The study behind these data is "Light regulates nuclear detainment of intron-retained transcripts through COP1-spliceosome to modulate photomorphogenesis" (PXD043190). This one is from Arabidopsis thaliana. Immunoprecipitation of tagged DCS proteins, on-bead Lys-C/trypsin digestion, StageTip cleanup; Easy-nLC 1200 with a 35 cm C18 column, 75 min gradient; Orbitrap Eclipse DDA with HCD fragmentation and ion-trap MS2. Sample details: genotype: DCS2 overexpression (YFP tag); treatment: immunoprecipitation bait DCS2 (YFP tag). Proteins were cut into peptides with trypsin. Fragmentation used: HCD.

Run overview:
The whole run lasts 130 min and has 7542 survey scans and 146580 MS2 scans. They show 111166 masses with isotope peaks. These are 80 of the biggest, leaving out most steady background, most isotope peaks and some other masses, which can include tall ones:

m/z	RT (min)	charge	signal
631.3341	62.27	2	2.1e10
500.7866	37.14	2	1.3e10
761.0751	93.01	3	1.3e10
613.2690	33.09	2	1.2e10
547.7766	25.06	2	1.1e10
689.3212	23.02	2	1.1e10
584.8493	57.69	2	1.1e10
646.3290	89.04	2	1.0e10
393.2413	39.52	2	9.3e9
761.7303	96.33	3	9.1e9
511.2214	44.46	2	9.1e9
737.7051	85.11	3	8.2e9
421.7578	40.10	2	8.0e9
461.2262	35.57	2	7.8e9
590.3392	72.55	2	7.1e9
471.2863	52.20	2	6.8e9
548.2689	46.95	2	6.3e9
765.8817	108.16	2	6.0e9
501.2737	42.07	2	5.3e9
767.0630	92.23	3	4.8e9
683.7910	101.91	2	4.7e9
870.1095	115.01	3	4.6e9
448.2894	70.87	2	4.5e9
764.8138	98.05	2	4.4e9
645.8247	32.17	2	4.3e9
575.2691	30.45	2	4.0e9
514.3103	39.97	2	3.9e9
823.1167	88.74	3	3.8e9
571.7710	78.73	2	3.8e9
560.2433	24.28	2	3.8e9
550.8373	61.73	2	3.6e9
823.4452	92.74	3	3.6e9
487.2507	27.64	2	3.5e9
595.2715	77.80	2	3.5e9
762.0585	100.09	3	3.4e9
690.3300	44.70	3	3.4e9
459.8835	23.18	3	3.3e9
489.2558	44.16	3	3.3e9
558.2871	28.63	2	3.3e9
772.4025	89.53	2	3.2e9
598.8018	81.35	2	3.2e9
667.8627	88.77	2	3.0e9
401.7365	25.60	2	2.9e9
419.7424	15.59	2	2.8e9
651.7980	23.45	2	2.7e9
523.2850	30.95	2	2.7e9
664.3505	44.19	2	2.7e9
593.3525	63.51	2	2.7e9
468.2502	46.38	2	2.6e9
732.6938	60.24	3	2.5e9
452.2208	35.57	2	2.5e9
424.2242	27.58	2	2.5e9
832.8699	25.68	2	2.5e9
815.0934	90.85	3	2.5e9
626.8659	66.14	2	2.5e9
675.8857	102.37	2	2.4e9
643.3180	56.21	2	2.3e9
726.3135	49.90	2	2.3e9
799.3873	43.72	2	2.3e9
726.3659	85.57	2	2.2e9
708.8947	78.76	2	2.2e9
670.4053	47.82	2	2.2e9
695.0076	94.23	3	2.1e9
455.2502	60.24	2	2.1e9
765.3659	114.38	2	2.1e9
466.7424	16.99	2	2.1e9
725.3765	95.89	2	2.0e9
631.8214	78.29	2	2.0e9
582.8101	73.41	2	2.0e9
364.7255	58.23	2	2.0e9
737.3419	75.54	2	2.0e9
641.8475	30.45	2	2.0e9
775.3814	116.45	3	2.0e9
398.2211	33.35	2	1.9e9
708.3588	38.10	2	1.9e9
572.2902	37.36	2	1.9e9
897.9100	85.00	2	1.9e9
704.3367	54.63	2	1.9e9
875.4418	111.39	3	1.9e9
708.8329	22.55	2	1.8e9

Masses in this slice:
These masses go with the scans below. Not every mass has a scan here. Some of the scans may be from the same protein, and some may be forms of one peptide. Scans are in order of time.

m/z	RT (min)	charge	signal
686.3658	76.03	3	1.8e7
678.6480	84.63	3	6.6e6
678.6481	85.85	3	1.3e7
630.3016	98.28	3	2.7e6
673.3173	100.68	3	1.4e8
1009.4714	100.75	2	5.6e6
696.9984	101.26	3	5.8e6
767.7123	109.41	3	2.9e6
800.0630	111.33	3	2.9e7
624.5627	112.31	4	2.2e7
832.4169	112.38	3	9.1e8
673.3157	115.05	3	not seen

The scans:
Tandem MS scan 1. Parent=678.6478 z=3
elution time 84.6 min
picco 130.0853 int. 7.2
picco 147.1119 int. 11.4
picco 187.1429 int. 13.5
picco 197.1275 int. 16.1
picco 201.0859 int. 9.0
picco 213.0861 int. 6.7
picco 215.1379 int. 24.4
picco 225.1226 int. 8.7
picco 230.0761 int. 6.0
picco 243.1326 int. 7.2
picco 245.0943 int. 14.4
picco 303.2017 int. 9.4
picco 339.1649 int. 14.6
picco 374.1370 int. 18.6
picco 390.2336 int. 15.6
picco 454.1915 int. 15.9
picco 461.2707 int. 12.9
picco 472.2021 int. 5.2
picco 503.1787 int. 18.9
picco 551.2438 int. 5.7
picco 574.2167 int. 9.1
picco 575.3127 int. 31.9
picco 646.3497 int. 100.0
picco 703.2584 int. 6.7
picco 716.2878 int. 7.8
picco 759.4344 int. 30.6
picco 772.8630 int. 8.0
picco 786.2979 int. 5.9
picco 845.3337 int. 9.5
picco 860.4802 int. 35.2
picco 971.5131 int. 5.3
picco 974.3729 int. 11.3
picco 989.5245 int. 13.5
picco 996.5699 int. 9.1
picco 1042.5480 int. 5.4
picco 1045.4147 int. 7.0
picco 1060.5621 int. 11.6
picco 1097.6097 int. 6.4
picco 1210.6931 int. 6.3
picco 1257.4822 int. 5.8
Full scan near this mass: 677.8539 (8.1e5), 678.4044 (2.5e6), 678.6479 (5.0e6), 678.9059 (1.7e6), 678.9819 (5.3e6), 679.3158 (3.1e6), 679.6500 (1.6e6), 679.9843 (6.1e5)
What each peak is: y(1) (147.1119), y(3) (303.2017), y(4) (390.2336), y(5) (461.2707), y(6) (575.3127), y(7) (646.3497), y(8) (759.4344), y(9) (860.4802), y(10) (989.5245), y(11) (1060.5621), b(2) (243.1326), b(4) (472.2021), b(6) (716.2878), b(7) (845.3337), b(8) (974.3729), b(9) (1045.4147), y(1)-NH3 (130.0853), y(10)-H2O (971.5131), y(11)-H2O (1042.5480), y(15)-H2O^2 (772.8630), b(2)-H2O (225.1226), b(3)-H2O (339.1649), b(4)-H2O (454.1915), b(5)-H2O (551.2438), b(11)-H2O (1257.4822), a(2) (215.1379), int(EA) (201.0859), int(DP) (213.0861), int(ND) (230.0761), int(PM[Oxidation]) (245.0943), int(PM[Oxidation]E) (374.1370), int(PM[Oxidation]EE) (503.1787), int(PM[Oxidation]EEA) (574.2167), int(PM[Oxidation]EEAE) (703.2584)
Interpretation: ELNDPM[Oxidation]EEAETIANASGVK
Confidence in the match: 99%

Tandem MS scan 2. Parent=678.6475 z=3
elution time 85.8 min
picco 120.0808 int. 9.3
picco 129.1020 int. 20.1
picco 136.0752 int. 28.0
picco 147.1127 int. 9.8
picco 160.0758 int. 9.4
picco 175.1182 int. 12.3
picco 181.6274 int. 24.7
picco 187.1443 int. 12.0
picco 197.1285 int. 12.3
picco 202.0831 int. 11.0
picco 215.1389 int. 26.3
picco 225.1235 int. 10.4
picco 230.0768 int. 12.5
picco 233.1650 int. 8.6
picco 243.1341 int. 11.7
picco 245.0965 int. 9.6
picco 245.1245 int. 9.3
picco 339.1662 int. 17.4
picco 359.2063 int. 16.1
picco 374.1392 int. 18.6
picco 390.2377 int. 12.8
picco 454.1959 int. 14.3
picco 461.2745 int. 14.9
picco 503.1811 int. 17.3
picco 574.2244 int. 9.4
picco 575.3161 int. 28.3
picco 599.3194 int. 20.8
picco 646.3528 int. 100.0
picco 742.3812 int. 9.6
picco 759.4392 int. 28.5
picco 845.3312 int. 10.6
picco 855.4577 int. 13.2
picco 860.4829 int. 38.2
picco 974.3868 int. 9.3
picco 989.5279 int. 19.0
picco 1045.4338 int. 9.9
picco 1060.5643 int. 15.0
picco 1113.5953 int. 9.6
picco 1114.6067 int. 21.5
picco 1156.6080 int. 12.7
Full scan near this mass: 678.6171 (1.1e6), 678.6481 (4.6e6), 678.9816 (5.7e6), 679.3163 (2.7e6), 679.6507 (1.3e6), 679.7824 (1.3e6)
The same precursor as scan 1. Recurring here: that scan's y(4), y(5), y(6), y(7), y(8), y(9), y(10) and y(11).
What each peak is: y(1) (147.1127), y(4) (390.2377), y(5) (461.2745), y(6) (575.3161), y(7) (646.3528), y(8) (759.4392), y(9) (860.4829), y(10) (989.5279), y(11) (1060.5643), b(2) (243.1341), b(7) (845.3312), b(8) (974.3868), y(1)-H2O (129.1020), b(2)-H2O (225.1235), b(3)-H2O (339.1662), b(4)-H2O (454.1959), a(2) (215.1389), int(ND-CO) (202.0831), int(ND) (230.0768), int(PM[Oxidation]) (245.0965), int(PM[Oxidation]E) (374.1392), int(PM[Oxidation]EE) (503.1811)
Interpretation: ELNDPM[Oxidation]EEAETIANASGVK
Confidence in the match: 99%

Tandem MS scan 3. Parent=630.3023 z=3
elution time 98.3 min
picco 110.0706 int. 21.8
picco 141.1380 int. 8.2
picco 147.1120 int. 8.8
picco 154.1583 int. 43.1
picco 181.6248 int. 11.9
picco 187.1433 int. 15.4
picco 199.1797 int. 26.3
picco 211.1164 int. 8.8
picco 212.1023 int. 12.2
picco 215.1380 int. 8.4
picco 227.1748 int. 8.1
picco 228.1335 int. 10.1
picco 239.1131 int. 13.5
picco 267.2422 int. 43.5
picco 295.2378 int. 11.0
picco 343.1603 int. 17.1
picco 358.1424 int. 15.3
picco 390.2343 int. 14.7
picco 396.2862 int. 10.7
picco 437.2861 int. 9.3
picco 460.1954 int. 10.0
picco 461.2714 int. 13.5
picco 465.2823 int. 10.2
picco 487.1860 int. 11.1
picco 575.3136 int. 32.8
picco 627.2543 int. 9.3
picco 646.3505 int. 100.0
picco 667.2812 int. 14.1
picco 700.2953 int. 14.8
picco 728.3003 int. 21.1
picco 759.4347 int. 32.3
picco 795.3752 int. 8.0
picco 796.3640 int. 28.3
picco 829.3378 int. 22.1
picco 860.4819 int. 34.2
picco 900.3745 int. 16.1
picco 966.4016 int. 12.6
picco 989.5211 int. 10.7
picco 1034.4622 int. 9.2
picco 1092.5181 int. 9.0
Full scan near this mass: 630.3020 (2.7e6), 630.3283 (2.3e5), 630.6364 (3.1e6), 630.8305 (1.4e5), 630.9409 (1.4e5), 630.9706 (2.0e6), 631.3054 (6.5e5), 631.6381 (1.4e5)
Compared with scan 2, the neutral mass is about 145.04 Da lighter. Recurring here: scan 2's y(1), y(4), y(5), y(6), y(7), y(8), y(9) and y(10). Shifted by that mass: that scan's b(7) to 700.2953 (b(6) here), b(8) to 829.3378 (b(7) here).
What each peak is: y(1) (147.1120), y(4) (390.2343), y(5) (461.2714), y(6) (575.3136), y(7) (646.3505), y(8) (759.4347), y(9) (860.4819), y(10) (989.5211), b(2) (228.1335), b(3) (343.1603), b(6) (700.2953), b(7) (829.3378), b(8) (900.3745), int(TI-CO) (187.1433), int(TI) (215.1380), int(PME) (358.1424), int(PMEE) (487.1860)
Interpretation: LNDPMEEAETIANASGVK
Confidence in the match: 99%

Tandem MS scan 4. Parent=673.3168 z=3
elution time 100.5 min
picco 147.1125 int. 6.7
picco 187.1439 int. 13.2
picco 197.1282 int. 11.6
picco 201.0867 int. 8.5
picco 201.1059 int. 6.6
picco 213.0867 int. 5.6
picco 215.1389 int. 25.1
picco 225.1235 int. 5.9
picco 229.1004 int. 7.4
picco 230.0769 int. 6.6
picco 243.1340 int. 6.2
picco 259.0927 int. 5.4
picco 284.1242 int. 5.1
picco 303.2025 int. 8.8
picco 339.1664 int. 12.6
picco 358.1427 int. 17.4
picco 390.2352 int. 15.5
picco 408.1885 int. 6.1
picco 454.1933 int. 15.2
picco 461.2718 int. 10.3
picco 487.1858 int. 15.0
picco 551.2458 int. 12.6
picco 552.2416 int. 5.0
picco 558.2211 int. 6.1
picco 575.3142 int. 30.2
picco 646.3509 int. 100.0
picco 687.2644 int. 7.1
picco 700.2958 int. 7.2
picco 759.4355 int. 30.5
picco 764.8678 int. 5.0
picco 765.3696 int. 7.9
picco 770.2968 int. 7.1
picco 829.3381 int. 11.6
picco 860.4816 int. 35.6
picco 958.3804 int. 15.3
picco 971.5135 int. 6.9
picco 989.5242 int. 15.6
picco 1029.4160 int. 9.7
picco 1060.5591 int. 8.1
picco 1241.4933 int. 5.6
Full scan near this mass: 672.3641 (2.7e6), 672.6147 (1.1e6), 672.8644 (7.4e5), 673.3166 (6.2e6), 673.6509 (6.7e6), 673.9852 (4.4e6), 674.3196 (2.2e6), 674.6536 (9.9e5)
Against scan 2, the neutral mass is about 15.99 Da lighter. Shared peaks include that scan's y(4), y(5), y(6), y(7), y(8), y(9), y(10) and y(11). Moved by the same mass: scan 2's b(7) to 829.3381, b(8) to 958.3804.
What each peak is: y(1) (147.1125), y(3) (303.2025), y(4) (390.2352), y(5) (461.2718), y(6) (575.3142), y(7) (646.3509), y(8) (759.4355), y(9) (860.4816), y(10) (989.5242), y(11) (1060.5591), b(2) (243.1340), b(6) (700.2958), b(7) (829.3381), b(8) (958.3804), b(9) (1029.4160), y(10)-H2O (971.5135), y(15)-H2O^2 (764.8678), b(2)-H2O (225.1235), b(3)-H2O (339.1664), b(4)-H2O (454.1933), b(5)-H2O (551.2458), b(11)-H2O (1241.4933), a(2) (215.1389), int(EA) (201.0867), int(PM-CO) (201.1059), int(DP) (213.0867), int(PM) (229.1004), int(ND) (230.0769), int(EE) (259.0927), int(PME) (358.1427), int(PMEE) (487.1858), int(PMEEA) (558.2211), int(PMEEAE) (687.2644), y(15)-H2O^2 13C (765.3696)
Interpretation: ELNDPMEEAETIANASGVK
Confidence in the match: 99%

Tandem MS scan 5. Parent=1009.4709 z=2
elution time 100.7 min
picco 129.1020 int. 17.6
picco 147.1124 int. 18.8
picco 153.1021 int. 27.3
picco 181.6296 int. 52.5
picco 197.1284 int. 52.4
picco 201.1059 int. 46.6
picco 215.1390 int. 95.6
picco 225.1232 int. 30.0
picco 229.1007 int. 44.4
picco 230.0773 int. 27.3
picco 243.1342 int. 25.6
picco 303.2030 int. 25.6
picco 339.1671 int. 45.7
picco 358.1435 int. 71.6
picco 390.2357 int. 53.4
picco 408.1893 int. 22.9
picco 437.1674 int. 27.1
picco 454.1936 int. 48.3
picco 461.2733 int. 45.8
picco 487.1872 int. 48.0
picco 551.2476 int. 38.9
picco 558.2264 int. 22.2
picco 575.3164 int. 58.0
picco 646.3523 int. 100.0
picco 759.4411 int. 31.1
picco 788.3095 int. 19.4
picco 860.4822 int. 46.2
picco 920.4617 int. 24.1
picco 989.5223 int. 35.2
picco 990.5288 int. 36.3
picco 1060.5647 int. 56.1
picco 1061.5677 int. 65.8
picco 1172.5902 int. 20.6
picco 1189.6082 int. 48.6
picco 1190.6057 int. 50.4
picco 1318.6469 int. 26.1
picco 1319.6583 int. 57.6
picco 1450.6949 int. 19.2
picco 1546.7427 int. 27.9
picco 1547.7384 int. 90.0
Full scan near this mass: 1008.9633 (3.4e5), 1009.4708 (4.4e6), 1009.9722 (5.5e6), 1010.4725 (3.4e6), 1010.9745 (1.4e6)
The same neutral mass as scan 4, in a different charge state and at about the same time. The peaks in common include that scan's y(4), y(5), y(6), y(7), y(8), y(9), y(10) and y(11).
What each peak is: y(1) (147.1124), y(3) (303.2030), y(4) (390.2357), y(5) (461.2733), y(6) (575.3164), y(7) (646.3523), y(8) (759.4411), y(9) (860.4822), y(10) (989.5223), y(11) (1060.5647), y(12) (1189.6082), y(13) (1318.6469), y(15) (1546.7427), b(2) (243.1342), y(1)-H2O (129.1020), y(12)-NH3 (1172.5902), b(2)-H2O (225.1232), b(3)-H2O (339.1671), b(4)-H2O (454.1936), b(5)-H2O (551.2476), a(2) (215.1390), int(PM-CO) (201.1059), int(PM) (229.1007), int(ND) (230.0773), int(PME) (358.1435), int(PMEE) (487.1872), int(PMEEA) (558.2264), y(10) 13C (990.5288), y(11) 13C (1061.5677), y(12) 13C (1190.6057)
Interpretation: ELNDPMEEAETIANASGVK
Confidence in the match: 99%

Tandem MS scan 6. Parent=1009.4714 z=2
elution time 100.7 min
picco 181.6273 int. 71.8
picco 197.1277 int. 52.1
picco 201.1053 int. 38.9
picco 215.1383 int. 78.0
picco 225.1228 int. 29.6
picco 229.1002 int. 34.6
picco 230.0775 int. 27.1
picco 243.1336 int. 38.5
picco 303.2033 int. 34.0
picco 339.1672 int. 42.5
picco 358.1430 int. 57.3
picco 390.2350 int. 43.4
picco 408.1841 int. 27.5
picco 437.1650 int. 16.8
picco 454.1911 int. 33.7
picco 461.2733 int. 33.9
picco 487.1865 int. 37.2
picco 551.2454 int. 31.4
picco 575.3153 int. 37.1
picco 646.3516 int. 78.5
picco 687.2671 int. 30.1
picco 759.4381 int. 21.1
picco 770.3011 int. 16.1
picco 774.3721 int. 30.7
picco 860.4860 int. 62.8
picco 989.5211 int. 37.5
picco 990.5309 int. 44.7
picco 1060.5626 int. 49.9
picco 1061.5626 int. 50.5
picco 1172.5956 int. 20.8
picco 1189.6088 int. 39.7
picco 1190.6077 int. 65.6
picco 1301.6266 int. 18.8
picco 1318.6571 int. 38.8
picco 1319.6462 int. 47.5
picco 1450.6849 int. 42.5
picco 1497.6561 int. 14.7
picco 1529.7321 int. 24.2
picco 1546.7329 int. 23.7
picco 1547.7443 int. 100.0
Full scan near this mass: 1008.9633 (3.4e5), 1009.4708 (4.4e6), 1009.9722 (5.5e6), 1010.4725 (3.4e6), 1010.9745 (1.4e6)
Same neutral mass as scan 4, in a different charge state and at about the same time. Recurring here: scan 4's y(4), y(5), y(6), y(7), y(8), y(9), y(10) and y(11).
What each peak is: y(3) (303.2033), y(4) (390.2350), y(5) (461.2733), y(6) (575.3153), y(7) (646.3516), y(8) (759.4381), y(9) (860.4860), y(10) (989.5211), y(11) (1060.5626), y(12) (1189.6088), y(13) (1318.6571), y(15) (1546.7329), b(2) (243.1336), y(13)-NH3 (1301.6266), y(15)-NH3 (1529.7321), b(2)-H2O (225.1228), b(3)-H2O (339.1672), b(4)-H2O (454.1911), b(5)-H2O (551.2454), a(2) (215.1383), int(PM-CO) (201.1053), int(PM) (229.1002), int(ND) (230.0775), int(PME) (358.1430), int(PMEE) (487.1865), int(PMEEAE) (687.2671), y(10) 13C (990.5309), y(11) 13C (1061.5626)
Interpretation: ELNDPMEEAETIANASGVK
Confidence in the match: 99%

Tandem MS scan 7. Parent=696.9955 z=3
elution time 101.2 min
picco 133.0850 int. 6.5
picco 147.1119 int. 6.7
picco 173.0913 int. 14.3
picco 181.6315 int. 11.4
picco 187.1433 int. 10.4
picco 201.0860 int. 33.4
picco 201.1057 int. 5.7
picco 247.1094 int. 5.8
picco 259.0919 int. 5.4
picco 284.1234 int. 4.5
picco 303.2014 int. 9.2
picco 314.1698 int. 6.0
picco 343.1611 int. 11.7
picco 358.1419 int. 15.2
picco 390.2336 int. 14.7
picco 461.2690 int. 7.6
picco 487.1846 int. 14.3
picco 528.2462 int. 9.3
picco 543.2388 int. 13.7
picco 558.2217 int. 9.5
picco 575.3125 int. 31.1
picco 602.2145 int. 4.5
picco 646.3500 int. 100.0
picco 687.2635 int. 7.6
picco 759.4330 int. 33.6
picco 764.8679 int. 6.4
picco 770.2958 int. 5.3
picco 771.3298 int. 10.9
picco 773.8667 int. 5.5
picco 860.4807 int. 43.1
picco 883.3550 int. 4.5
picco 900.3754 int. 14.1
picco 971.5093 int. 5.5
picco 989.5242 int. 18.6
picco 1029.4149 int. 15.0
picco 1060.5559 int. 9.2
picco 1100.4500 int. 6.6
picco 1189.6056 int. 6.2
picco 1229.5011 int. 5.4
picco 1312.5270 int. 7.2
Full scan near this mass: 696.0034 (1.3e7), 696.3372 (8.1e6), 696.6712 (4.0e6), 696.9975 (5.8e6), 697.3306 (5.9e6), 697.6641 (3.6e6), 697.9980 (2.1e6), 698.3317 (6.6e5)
Against scan 4, this peptide measures about 71.04 Da heavier. Recurring here: scan 4's y(4), y(5), y(6), y(7), y(8), y(9), y(10) and y(11). Shifted by that mass: that scan's b(2) to 314.1698 (b(3) here), b(6) to 771.3298 (b(7) here), b(7) to 900.3754 (b(8) here), b(8) to 1029.4149 (b(9) here), b(9) to 1100.4500 (b(10) here).
What each peak is: y(1) (147.1119), y(3) (303.2014), y(4) (390.2336), y(5) (461.2690), y(6) (575.3125), y(7) (646.3500), y(8) (759.4330), y(9) (860.4807), y(10) (989.5242), y(11) (1060.5559), y(12) (1189.6056), y(15)^2 (773.8667), b(2) (201.0860), b(3) (314.1698), b(5) (543.2388), b(7) (771.3298), b(8) (900.3754), b(9) (1029.4149), b(10) (1100.4500), b(11) (1229.5011), y(10)-H2O (971.5093), y(15)-H2O^2 (764.8679), b(8)-NH3 (883.3550), b(12)-H2O (1312.5270), a(2) (173.0913), int(EE) (259.0919), int(LND) (343.1611), int(PME) (358.1419), int(PMEE) (487.1846), int(PMEEA) (558.2217), int(PMEEAE) (687.2635)
Interpretation: AELNDPMEEAETIANASGVK
Confidence in the match: 99%

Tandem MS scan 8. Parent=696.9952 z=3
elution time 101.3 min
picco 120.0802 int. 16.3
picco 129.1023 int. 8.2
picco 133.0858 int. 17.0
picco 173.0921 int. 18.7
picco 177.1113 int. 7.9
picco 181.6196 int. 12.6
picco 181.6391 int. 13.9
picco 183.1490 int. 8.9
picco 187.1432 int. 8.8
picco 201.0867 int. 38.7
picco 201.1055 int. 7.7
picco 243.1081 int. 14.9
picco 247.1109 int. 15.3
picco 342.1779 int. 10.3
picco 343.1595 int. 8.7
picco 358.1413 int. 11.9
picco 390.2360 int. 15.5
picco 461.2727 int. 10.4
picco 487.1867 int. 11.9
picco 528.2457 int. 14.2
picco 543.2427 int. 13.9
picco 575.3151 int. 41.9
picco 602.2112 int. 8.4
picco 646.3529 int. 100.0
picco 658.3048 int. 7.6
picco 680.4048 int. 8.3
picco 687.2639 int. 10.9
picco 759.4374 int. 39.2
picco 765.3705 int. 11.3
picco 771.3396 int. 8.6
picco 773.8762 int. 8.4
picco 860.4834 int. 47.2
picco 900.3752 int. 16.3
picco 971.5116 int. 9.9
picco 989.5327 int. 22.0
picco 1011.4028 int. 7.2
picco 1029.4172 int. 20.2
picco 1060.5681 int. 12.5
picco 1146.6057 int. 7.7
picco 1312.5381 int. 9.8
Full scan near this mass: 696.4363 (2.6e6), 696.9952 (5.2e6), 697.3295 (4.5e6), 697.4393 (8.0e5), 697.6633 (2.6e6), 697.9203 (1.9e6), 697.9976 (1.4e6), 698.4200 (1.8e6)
Same precursor as scan 7 and at about the same time. Shared peaks include that scan's y(5), y(6), y(7), y(8), y(9), y(10), y(11) and y(15)^2.
What each peak is: y(4) (390.2360), y(5) (461.2727), y(6) (575.3151), y(7) (646.3529), y(8) (759.4374), y(9) (860.4834), y(10) (989.5327), y(11) (1060.5681), y(15)^2 (773.8762), b(2) (201.0867), b(5) (543.2427), b(7) (771.3396), b(8) (900.3752), b(9) (1029.4172), y(1)-H2O (129.1023), y(10)-H2O (971.5116), y(15)-NH3^2 (765.3705), b(9)-H2O (1011.4028), b(12)-H2O (1312.5381), a(2) (173.0921), int(LND) (343.1595), int(PME) (358.1413), int(PMEE) (487.1867), int(PMEEAE) (687.2639)
Interpretation: AELNDPMEEAETIANASGVK
Confidence in the match: 99%

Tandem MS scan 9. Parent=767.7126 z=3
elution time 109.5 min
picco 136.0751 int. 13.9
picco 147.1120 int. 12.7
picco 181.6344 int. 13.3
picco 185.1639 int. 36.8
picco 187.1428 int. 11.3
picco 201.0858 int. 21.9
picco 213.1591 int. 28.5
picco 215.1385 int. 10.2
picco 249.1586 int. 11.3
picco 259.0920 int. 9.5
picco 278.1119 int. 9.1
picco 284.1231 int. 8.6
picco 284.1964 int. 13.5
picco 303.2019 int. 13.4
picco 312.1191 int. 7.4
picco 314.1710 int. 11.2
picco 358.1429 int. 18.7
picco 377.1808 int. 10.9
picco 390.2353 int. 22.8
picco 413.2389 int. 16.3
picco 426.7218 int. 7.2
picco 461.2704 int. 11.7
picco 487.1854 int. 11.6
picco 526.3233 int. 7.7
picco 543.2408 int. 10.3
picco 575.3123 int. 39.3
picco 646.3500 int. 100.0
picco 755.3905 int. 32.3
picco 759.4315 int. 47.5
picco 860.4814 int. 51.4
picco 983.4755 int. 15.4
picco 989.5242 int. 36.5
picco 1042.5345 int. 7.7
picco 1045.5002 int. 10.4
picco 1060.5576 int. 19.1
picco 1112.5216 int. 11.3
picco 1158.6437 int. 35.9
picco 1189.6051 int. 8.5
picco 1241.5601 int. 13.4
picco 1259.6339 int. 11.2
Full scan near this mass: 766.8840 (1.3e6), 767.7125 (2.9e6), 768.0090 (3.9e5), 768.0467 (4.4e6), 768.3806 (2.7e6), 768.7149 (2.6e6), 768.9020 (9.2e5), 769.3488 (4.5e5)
Against scan 7, the neutral mass is about 212.15 Da heavier. Recurring here: scan 7's y(5), y(6), y(7), y(8), y(9), y(10), y(11) and y(12). Moved by the same mass: that scan's b(2) to 413.2389 (b(4) here), b(3) to 526.3233 (b(5) here), b(5) to 755.3905 (b(7) here), b(7) to 983.4755 (b(9) here), b(8) to 1112.5216 (b(10) here).
What each peak is: y(1) (147.1120), y(3) (303.2019), y(4) (390.2353), y(5) (461.2704), y(6) (575.3123), y(7) (646.3500), y(8) (759.4315), y(9) (860.4814), y(10) (989.5242), y(11) (1060.5576), y(12) (1189.6051), b(2) (213.1591), b(3) (284.1964), b(4) (413.2389), b(5) (526.3233), b(7) (755.3905), b(9) (983.4755), b(10) (1112.5216), b(11) (1241.5601), a(2) (185.1639), int(TI-CO) (187.1428), int(AE) (201.0858), int(TI) (215.1385), int(EE) (259.0920), int(LAE) (314.1710), int(PME) (358.1429), int(PMEE) (487.1854)
Interpretation: VLAELNDPMEEAETIANASGVK
Confidence in the match: 99%

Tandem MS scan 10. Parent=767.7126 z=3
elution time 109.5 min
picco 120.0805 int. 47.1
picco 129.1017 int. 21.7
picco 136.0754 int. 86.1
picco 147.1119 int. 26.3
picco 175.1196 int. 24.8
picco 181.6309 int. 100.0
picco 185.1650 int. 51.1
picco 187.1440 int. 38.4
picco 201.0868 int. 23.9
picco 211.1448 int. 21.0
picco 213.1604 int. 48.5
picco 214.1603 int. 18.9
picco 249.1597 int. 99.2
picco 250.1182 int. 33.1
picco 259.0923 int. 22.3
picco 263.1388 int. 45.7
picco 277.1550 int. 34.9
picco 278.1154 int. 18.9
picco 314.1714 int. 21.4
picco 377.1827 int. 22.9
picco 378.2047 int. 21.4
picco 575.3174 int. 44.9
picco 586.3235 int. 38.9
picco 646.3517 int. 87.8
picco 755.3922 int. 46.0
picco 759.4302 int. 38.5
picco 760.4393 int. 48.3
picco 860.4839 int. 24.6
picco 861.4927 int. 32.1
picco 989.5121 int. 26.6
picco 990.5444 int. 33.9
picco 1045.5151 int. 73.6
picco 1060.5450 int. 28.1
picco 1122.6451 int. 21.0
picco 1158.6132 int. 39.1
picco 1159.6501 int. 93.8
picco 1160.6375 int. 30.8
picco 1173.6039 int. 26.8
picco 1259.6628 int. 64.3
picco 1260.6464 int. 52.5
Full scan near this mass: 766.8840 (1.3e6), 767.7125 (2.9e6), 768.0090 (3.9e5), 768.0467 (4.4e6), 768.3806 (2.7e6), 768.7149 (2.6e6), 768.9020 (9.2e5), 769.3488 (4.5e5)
The same precursor as scan 9 and at about the same time. Recurring here: scan 9's b(7), y(1), y(6), y(7), y(8), y(9), y(10) and y(11).
What each peak is: y(1) (147.1119), y(6) (575.3174), y(7) (646.3517), y(8) (759.4302), y(9) (860.4839), y(10) (989.5121), y(11) (1060.5450), b(2) (213.1604), b(7) (755.3922), y(1)-H2O (129.1017), a(2) (185.1650), int(LAE) (314.1714)
Interpretation: VLAELNDPMEEAETIANASGVK
Confidence in the match: 90%

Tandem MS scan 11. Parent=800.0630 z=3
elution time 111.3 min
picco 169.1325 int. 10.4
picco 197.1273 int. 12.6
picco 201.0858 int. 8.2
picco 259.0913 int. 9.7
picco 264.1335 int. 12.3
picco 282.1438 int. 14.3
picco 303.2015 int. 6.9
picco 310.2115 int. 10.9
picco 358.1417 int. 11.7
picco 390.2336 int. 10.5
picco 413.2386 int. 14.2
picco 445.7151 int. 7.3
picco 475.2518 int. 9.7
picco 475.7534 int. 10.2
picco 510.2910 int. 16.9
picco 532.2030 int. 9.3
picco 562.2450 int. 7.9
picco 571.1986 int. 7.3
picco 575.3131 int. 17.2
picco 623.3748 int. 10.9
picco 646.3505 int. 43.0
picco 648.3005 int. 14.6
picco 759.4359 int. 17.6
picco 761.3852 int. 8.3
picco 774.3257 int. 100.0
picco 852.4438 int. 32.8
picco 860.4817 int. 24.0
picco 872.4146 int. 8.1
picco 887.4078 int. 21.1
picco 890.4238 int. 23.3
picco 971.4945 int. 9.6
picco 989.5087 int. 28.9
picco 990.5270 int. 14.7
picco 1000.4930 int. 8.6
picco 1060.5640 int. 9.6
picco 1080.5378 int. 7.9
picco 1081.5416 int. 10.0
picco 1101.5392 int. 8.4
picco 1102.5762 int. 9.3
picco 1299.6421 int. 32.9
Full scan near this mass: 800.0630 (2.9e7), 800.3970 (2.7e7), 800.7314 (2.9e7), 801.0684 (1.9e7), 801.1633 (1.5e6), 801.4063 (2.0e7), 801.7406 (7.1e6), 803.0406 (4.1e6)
Relative to scan 9, the neutral mass is about 97.05 Da heavier. The peaks in common include scan 9's y(3), y(4), y(6), y(7), y(8), y(9) and y(11). Shifted by that mass: scan 9's b(2) to 310.2115 (b(3) here), b(4) to 510.2910 (b(5) here), b(5) to 623.3748 (b(6) here), b(7) to 852.4438 (b(8) here), b(9) to 1080.5378 (b(10) here).
What each peak is: y(3) (303.2015), y(4) (390.2336), y(6) (575.3131), y(7) (646.3505), y(8) (759.4359), y(9) (860.4817), y(11) (1060.5640), y(21)^2 (1101.5392), b(2) (197.1273), b(3) (310.2115), b(5) (510.2910), b(6) (623.3748), b(8) (852.4438), b(10) (1080.5378), a(2) (169.1325), int(AE) (201.0858), int(EE) (259.0913), int(PME) (358.1417), int(VLAE) (413.2386), b(10) 13C (1081.5416)
Interpretation: PVLAELNDPMEEAETIANASGVK
Confidence in the match: 99%

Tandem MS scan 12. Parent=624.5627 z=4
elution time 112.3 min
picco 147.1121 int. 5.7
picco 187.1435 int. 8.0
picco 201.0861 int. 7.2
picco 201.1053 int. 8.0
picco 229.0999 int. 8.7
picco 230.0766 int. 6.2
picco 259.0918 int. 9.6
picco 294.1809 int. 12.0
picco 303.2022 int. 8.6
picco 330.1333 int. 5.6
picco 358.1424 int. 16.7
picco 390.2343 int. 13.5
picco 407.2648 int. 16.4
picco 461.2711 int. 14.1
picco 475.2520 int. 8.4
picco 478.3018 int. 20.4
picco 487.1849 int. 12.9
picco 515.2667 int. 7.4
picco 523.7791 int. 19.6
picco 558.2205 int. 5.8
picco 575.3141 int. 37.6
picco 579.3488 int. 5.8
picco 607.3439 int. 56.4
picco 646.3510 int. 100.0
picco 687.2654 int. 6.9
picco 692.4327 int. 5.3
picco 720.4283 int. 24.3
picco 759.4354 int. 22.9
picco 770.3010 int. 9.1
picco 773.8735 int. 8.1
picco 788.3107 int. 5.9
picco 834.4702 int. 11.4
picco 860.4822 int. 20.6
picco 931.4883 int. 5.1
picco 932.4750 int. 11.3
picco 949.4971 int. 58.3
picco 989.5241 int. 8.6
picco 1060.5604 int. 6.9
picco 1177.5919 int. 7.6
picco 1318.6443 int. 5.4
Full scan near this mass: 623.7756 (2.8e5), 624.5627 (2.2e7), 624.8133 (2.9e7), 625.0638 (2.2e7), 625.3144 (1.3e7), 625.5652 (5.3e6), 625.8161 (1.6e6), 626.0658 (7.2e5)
Compared with scan 11, this peptide measures about 97.05 Da heavier. The peaks in common include that scan's y(3), y(4), y(6), y(7), y(8), y(9) and y(11). Shifted by that mass: scan 11's b(2) to 294.1809 (b(3) here), b(3) to 407.2648 (b(4) here), b(5) to 607.3439 (b(6) here), b(6) to 720.4283 (b(7) here), b(8) to 949.4971 (b(9) here).
What each peak is: y(1) (147.1121), y(3) (303.2022), y(4) (390.2343), y(5) (461.2711), y(6) (575.3141), y(7) (646.3510), y(8) (759.4354), y(9) (860.4822), y(10) (989.5241), y(11) (1060.5604), y(13) (1318.6443), y(15)^2 (773.8735), b(3) (294.1809), b(4) (407.2648), b(5) (478.3018), b(6) (607.3439), b(7) (720.4283), b(8) (834.4702), b(9) (949.4971), b(11) (1177.5919), b(9)-H2O (931.4883), b(9)-NH3 (932.4750), a(6) (579.3488), a(7) (692.4327), int(AE) (201.0861), int(PM-CO) (201.1053), int(PM) (229.0999), int(ND) (230.0766), int(EE) (259.0918), int(PME) (358.1424), int(PMEE) (487.1849), int(PMEEA) (558.2205), int(PMEEAE) (687.2654)
Interpretation: PPVLAELNDPMEEAETIANASGVK
Confidence in the match: 99%

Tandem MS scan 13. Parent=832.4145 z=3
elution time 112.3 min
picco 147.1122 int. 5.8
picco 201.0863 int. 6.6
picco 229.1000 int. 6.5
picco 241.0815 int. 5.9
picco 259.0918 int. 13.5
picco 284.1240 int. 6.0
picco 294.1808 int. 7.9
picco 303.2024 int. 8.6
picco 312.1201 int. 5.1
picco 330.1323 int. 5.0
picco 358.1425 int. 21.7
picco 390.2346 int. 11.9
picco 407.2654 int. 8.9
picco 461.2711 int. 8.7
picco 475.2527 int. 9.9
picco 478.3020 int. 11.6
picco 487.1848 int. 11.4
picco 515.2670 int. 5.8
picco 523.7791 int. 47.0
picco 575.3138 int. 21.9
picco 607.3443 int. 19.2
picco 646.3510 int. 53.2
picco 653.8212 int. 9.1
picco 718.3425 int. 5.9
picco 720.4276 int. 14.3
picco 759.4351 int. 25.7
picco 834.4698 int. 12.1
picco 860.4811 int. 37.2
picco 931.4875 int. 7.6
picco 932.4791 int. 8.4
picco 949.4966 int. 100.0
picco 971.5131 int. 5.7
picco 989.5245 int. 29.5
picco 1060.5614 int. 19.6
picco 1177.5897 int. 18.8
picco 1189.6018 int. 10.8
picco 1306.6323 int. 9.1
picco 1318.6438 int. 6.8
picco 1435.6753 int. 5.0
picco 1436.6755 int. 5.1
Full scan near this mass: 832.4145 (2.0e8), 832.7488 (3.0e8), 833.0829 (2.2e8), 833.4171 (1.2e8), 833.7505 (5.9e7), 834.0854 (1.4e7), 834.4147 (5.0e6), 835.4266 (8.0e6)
Same neutral mass as scan 12, in a different charge state and at about the same time. Recurring here: that scan's y(5), y(6), y(7), y(8), y(9), y(10), y(11) and y(13).
What each peak is: y(1) (147.1122), y(3) (303.2024), y(4) (390.2346), y(5) (461.2711), y(6) (575.3138), y(7) (646.3510), y(8) (759.4351), y(9) (860.4811), y(10) (989.5245), y(11) (1060.5614), y(12) (1189.6018), y(13) (1318.6438), b(3) (294.1808), b(4) (407.2654), b(5) (478.3020), b(6) (607.3443), b(7) (720.4276), b(8) (834.4698), b(9) (949.4966), b(11) (1177.5897), b(12) (1306.6323), b(13) (1435.6753), y(10)-H2O (971.5131), b(9)-H2O (931.4875), b(9)-NH3 (932.4791), int(AE) (201.0863), int(PM) (229.1000), int(EE-H2O) (241.0815), int(EE) (259.0918), int(PME) (358.1425), int(PMEE) (487.1848), b(13) 13C (1436.6755)
Interpretation: PPVLAELNDPMEEAETIANASGVK
Confidence in the match: 99%

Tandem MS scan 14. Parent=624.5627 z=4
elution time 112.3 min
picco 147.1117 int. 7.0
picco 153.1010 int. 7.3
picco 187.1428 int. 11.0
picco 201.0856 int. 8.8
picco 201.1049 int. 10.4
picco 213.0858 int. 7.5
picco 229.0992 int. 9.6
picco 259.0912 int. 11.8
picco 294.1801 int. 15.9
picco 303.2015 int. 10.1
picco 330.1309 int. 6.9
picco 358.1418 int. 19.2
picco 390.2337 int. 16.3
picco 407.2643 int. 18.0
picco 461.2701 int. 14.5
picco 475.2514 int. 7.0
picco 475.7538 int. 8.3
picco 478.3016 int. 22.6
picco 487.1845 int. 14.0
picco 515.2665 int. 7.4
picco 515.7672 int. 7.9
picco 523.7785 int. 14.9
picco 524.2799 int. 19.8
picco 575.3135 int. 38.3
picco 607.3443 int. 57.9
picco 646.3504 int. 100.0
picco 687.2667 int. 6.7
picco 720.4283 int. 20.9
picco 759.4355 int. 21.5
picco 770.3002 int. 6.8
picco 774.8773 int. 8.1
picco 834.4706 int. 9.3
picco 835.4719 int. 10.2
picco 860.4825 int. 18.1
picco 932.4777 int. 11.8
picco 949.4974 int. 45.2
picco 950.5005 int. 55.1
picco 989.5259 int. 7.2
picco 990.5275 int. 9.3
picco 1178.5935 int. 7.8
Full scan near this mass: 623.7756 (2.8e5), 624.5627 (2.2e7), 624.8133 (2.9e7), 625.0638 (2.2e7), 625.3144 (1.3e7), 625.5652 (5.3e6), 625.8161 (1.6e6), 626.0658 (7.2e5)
Same precursor as scan 12 and at about the same time. Recurring here: scan 12's y(3), y(4), y(5), y(6), y(7), y(8), y(9) and y(10).
What each peak is: y(1) (147.1117), y(3) (303.2015), y(4) (390.2337), y(5) (461.2701), y(6) (575.3135), y(7) (646.3504), y(8) (759.4355), y(9) (860.4825), y(10) (989.5259), b(3) (294.1801), b(4) (407.2643), b(5) (478.3016), b(6) (607.3443), b(7) (720.4283), b(8) (834.4706), b(9) (949.4974), b(9)-NH3 (932.4777), int(AE) (201.0856), int(PM-CO) (201.1049), int(DP) (213.0858), int(PM) (229.0992), int(EE) (259.0912), int(EEA) (330.1309), int(PME) (358.1418), int(PMEE) (487.1845), int(PMEEAE) (687.2667)
Interpretation: PPVLAELNDPMEEAETIANASGVK
Confidence in the match: 99%

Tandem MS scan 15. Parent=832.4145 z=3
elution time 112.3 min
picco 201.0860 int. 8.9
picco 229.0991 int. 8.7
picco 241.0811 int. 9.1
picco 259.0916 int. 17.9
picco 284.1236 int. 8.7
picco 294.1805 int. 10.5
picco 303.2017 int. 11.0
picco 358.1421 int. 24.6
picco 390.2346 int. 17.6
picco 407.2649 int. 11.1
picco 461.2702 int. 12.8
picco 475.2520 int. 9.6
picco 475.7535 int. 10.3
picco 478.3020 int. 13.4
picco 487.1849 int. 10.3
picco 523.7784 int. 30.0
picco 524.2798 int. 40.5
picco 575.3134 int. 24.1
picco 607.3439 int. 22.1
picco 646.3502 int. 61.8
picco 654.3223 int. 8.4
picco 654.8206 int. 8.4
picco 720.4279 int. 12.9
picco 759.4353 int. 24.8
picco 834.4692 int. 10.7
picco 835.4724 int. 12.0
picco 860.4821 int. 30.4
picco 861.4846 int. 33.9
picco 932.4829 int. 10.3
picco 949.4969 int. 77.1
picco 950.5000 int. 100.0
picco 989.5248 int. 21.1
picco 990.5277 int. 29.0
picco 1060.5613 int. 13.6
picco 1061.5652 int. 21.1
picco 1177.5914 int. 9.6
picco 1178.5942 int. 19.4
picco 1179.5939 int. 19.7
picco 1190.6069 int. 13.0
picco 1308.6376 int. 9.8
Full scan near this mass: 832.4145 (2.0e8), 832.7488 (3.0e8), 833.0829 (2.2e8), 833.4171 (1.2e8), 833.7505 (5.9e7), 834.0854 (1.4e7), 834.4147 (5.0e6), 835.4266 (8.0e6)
The same precursor as scan 13 and at about the same time. The peaks in common include scan 13's y(4), y(5), y(6), y(7), y(8), y(9), y(10) and y(11).
What each peak is: y(3) (303.2017), y(4) (390.2346), y(5) (461.2702), y(6) (575.3134), y(7) (646.3502), y(8) (759.4353), y(9) (860.4821), y(10) (989.5248), y(11) (1060.5613), b(3) (294.1805), b(4) (407.2649), b(5) (478.3020), b(6) (607.3439), b(7) (720.4279), b(8) (834.4692), b(9) (949.4969), b(11) (1177.5914), int(AE) (201.0860), int(PM) (229.0991), int(EE-H2O) (241.0811), int(EE) (259.0916), int(PME) (358.1421), int(PMEE) (487.1849)
Interpretation: PPVLAELNDPMEEAETIANASGVK
Confidence in the match: 99%

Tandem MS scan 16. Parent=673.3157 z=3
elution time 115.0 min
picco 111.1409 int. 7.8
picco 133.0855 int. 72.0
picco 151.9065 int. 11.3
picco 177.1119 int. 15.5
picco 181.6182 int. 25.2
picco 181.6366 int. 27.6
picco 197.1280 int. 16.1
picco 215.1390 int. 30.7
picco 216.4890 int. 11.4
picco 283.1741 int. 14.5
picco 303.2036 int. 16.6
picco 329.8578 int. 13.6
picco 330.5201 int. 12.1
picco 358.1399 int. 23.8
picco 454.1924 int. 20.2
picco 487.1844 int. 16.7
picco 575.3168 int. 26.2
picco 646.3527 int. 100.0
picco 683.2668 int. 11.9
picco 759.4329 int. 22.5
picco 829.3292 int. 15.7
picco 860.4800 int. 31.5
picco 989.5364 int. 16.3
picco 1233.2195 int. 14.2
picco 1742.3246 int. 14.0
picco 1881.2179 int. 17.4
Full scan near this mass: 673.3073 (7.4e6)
Same neutral mass as scan 5, in a different charge state, but 14 min later. Recurring here: scan 5's y(3), y(6), y(7), y(8), y(9) and y(10).
What each peak is: y(3) (303.2036), y(6) (575.3168), y(7) (646.3527), y(8) (759.4329), y(9) (860.4800), y(10) (989.5364), b(7) (829.3292), b(4)-H2O (454.1924), b(6)-NH3 (683.2668), a(2) (215.1390), int(PMEE) (487.1844)
Interpretation: ELNDPMEEAETIANASGVK
Confidence in the match: 90%

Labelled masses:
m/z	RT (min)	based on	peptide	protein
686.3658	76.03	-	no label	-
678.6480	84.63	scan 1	ELNDPM[Oxidation]EEAETIANASGVK	RH35
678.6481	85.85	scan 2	ELNDPM[Oxidation]EEAETIANASGVK	RH35
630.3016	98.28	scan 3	LNDPMEEAETIANASGVK	RH35
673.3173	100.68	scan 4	ELNDPMEEAETIANASGVK	RH35
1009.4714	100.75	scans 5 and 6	ELNDPMEEAETIANASGVK	RH35
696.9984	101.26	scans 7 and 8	AELNDPMEEAETIANASGVK	RH35
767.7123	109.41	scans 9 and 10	VLAELNDPMEEAETIANASGVK	RH35
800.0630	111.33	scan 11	PVLAELNDPMEEAETIANASGVK	RH35
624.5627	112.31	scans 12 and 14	PPVLAELNDPMEEAETIANASGVK	RH35
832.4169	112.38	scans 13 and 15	PPVLAELNDPMEEAETIANASGVK	RH35
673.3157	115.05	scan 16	ELNDPMEEAETIANASGVK	RH35

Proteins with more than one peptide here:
- Scans 1, 2, 3, 4, 5, 6, 7, 8, 9, 10, 11, 12, 13, 14, 15 and 16: 6 peptides of DEAD-box ATP-dependent RNA helicase 35 (RH35, Q9LU46). These scans cover residues 525-548 of its 591 residues.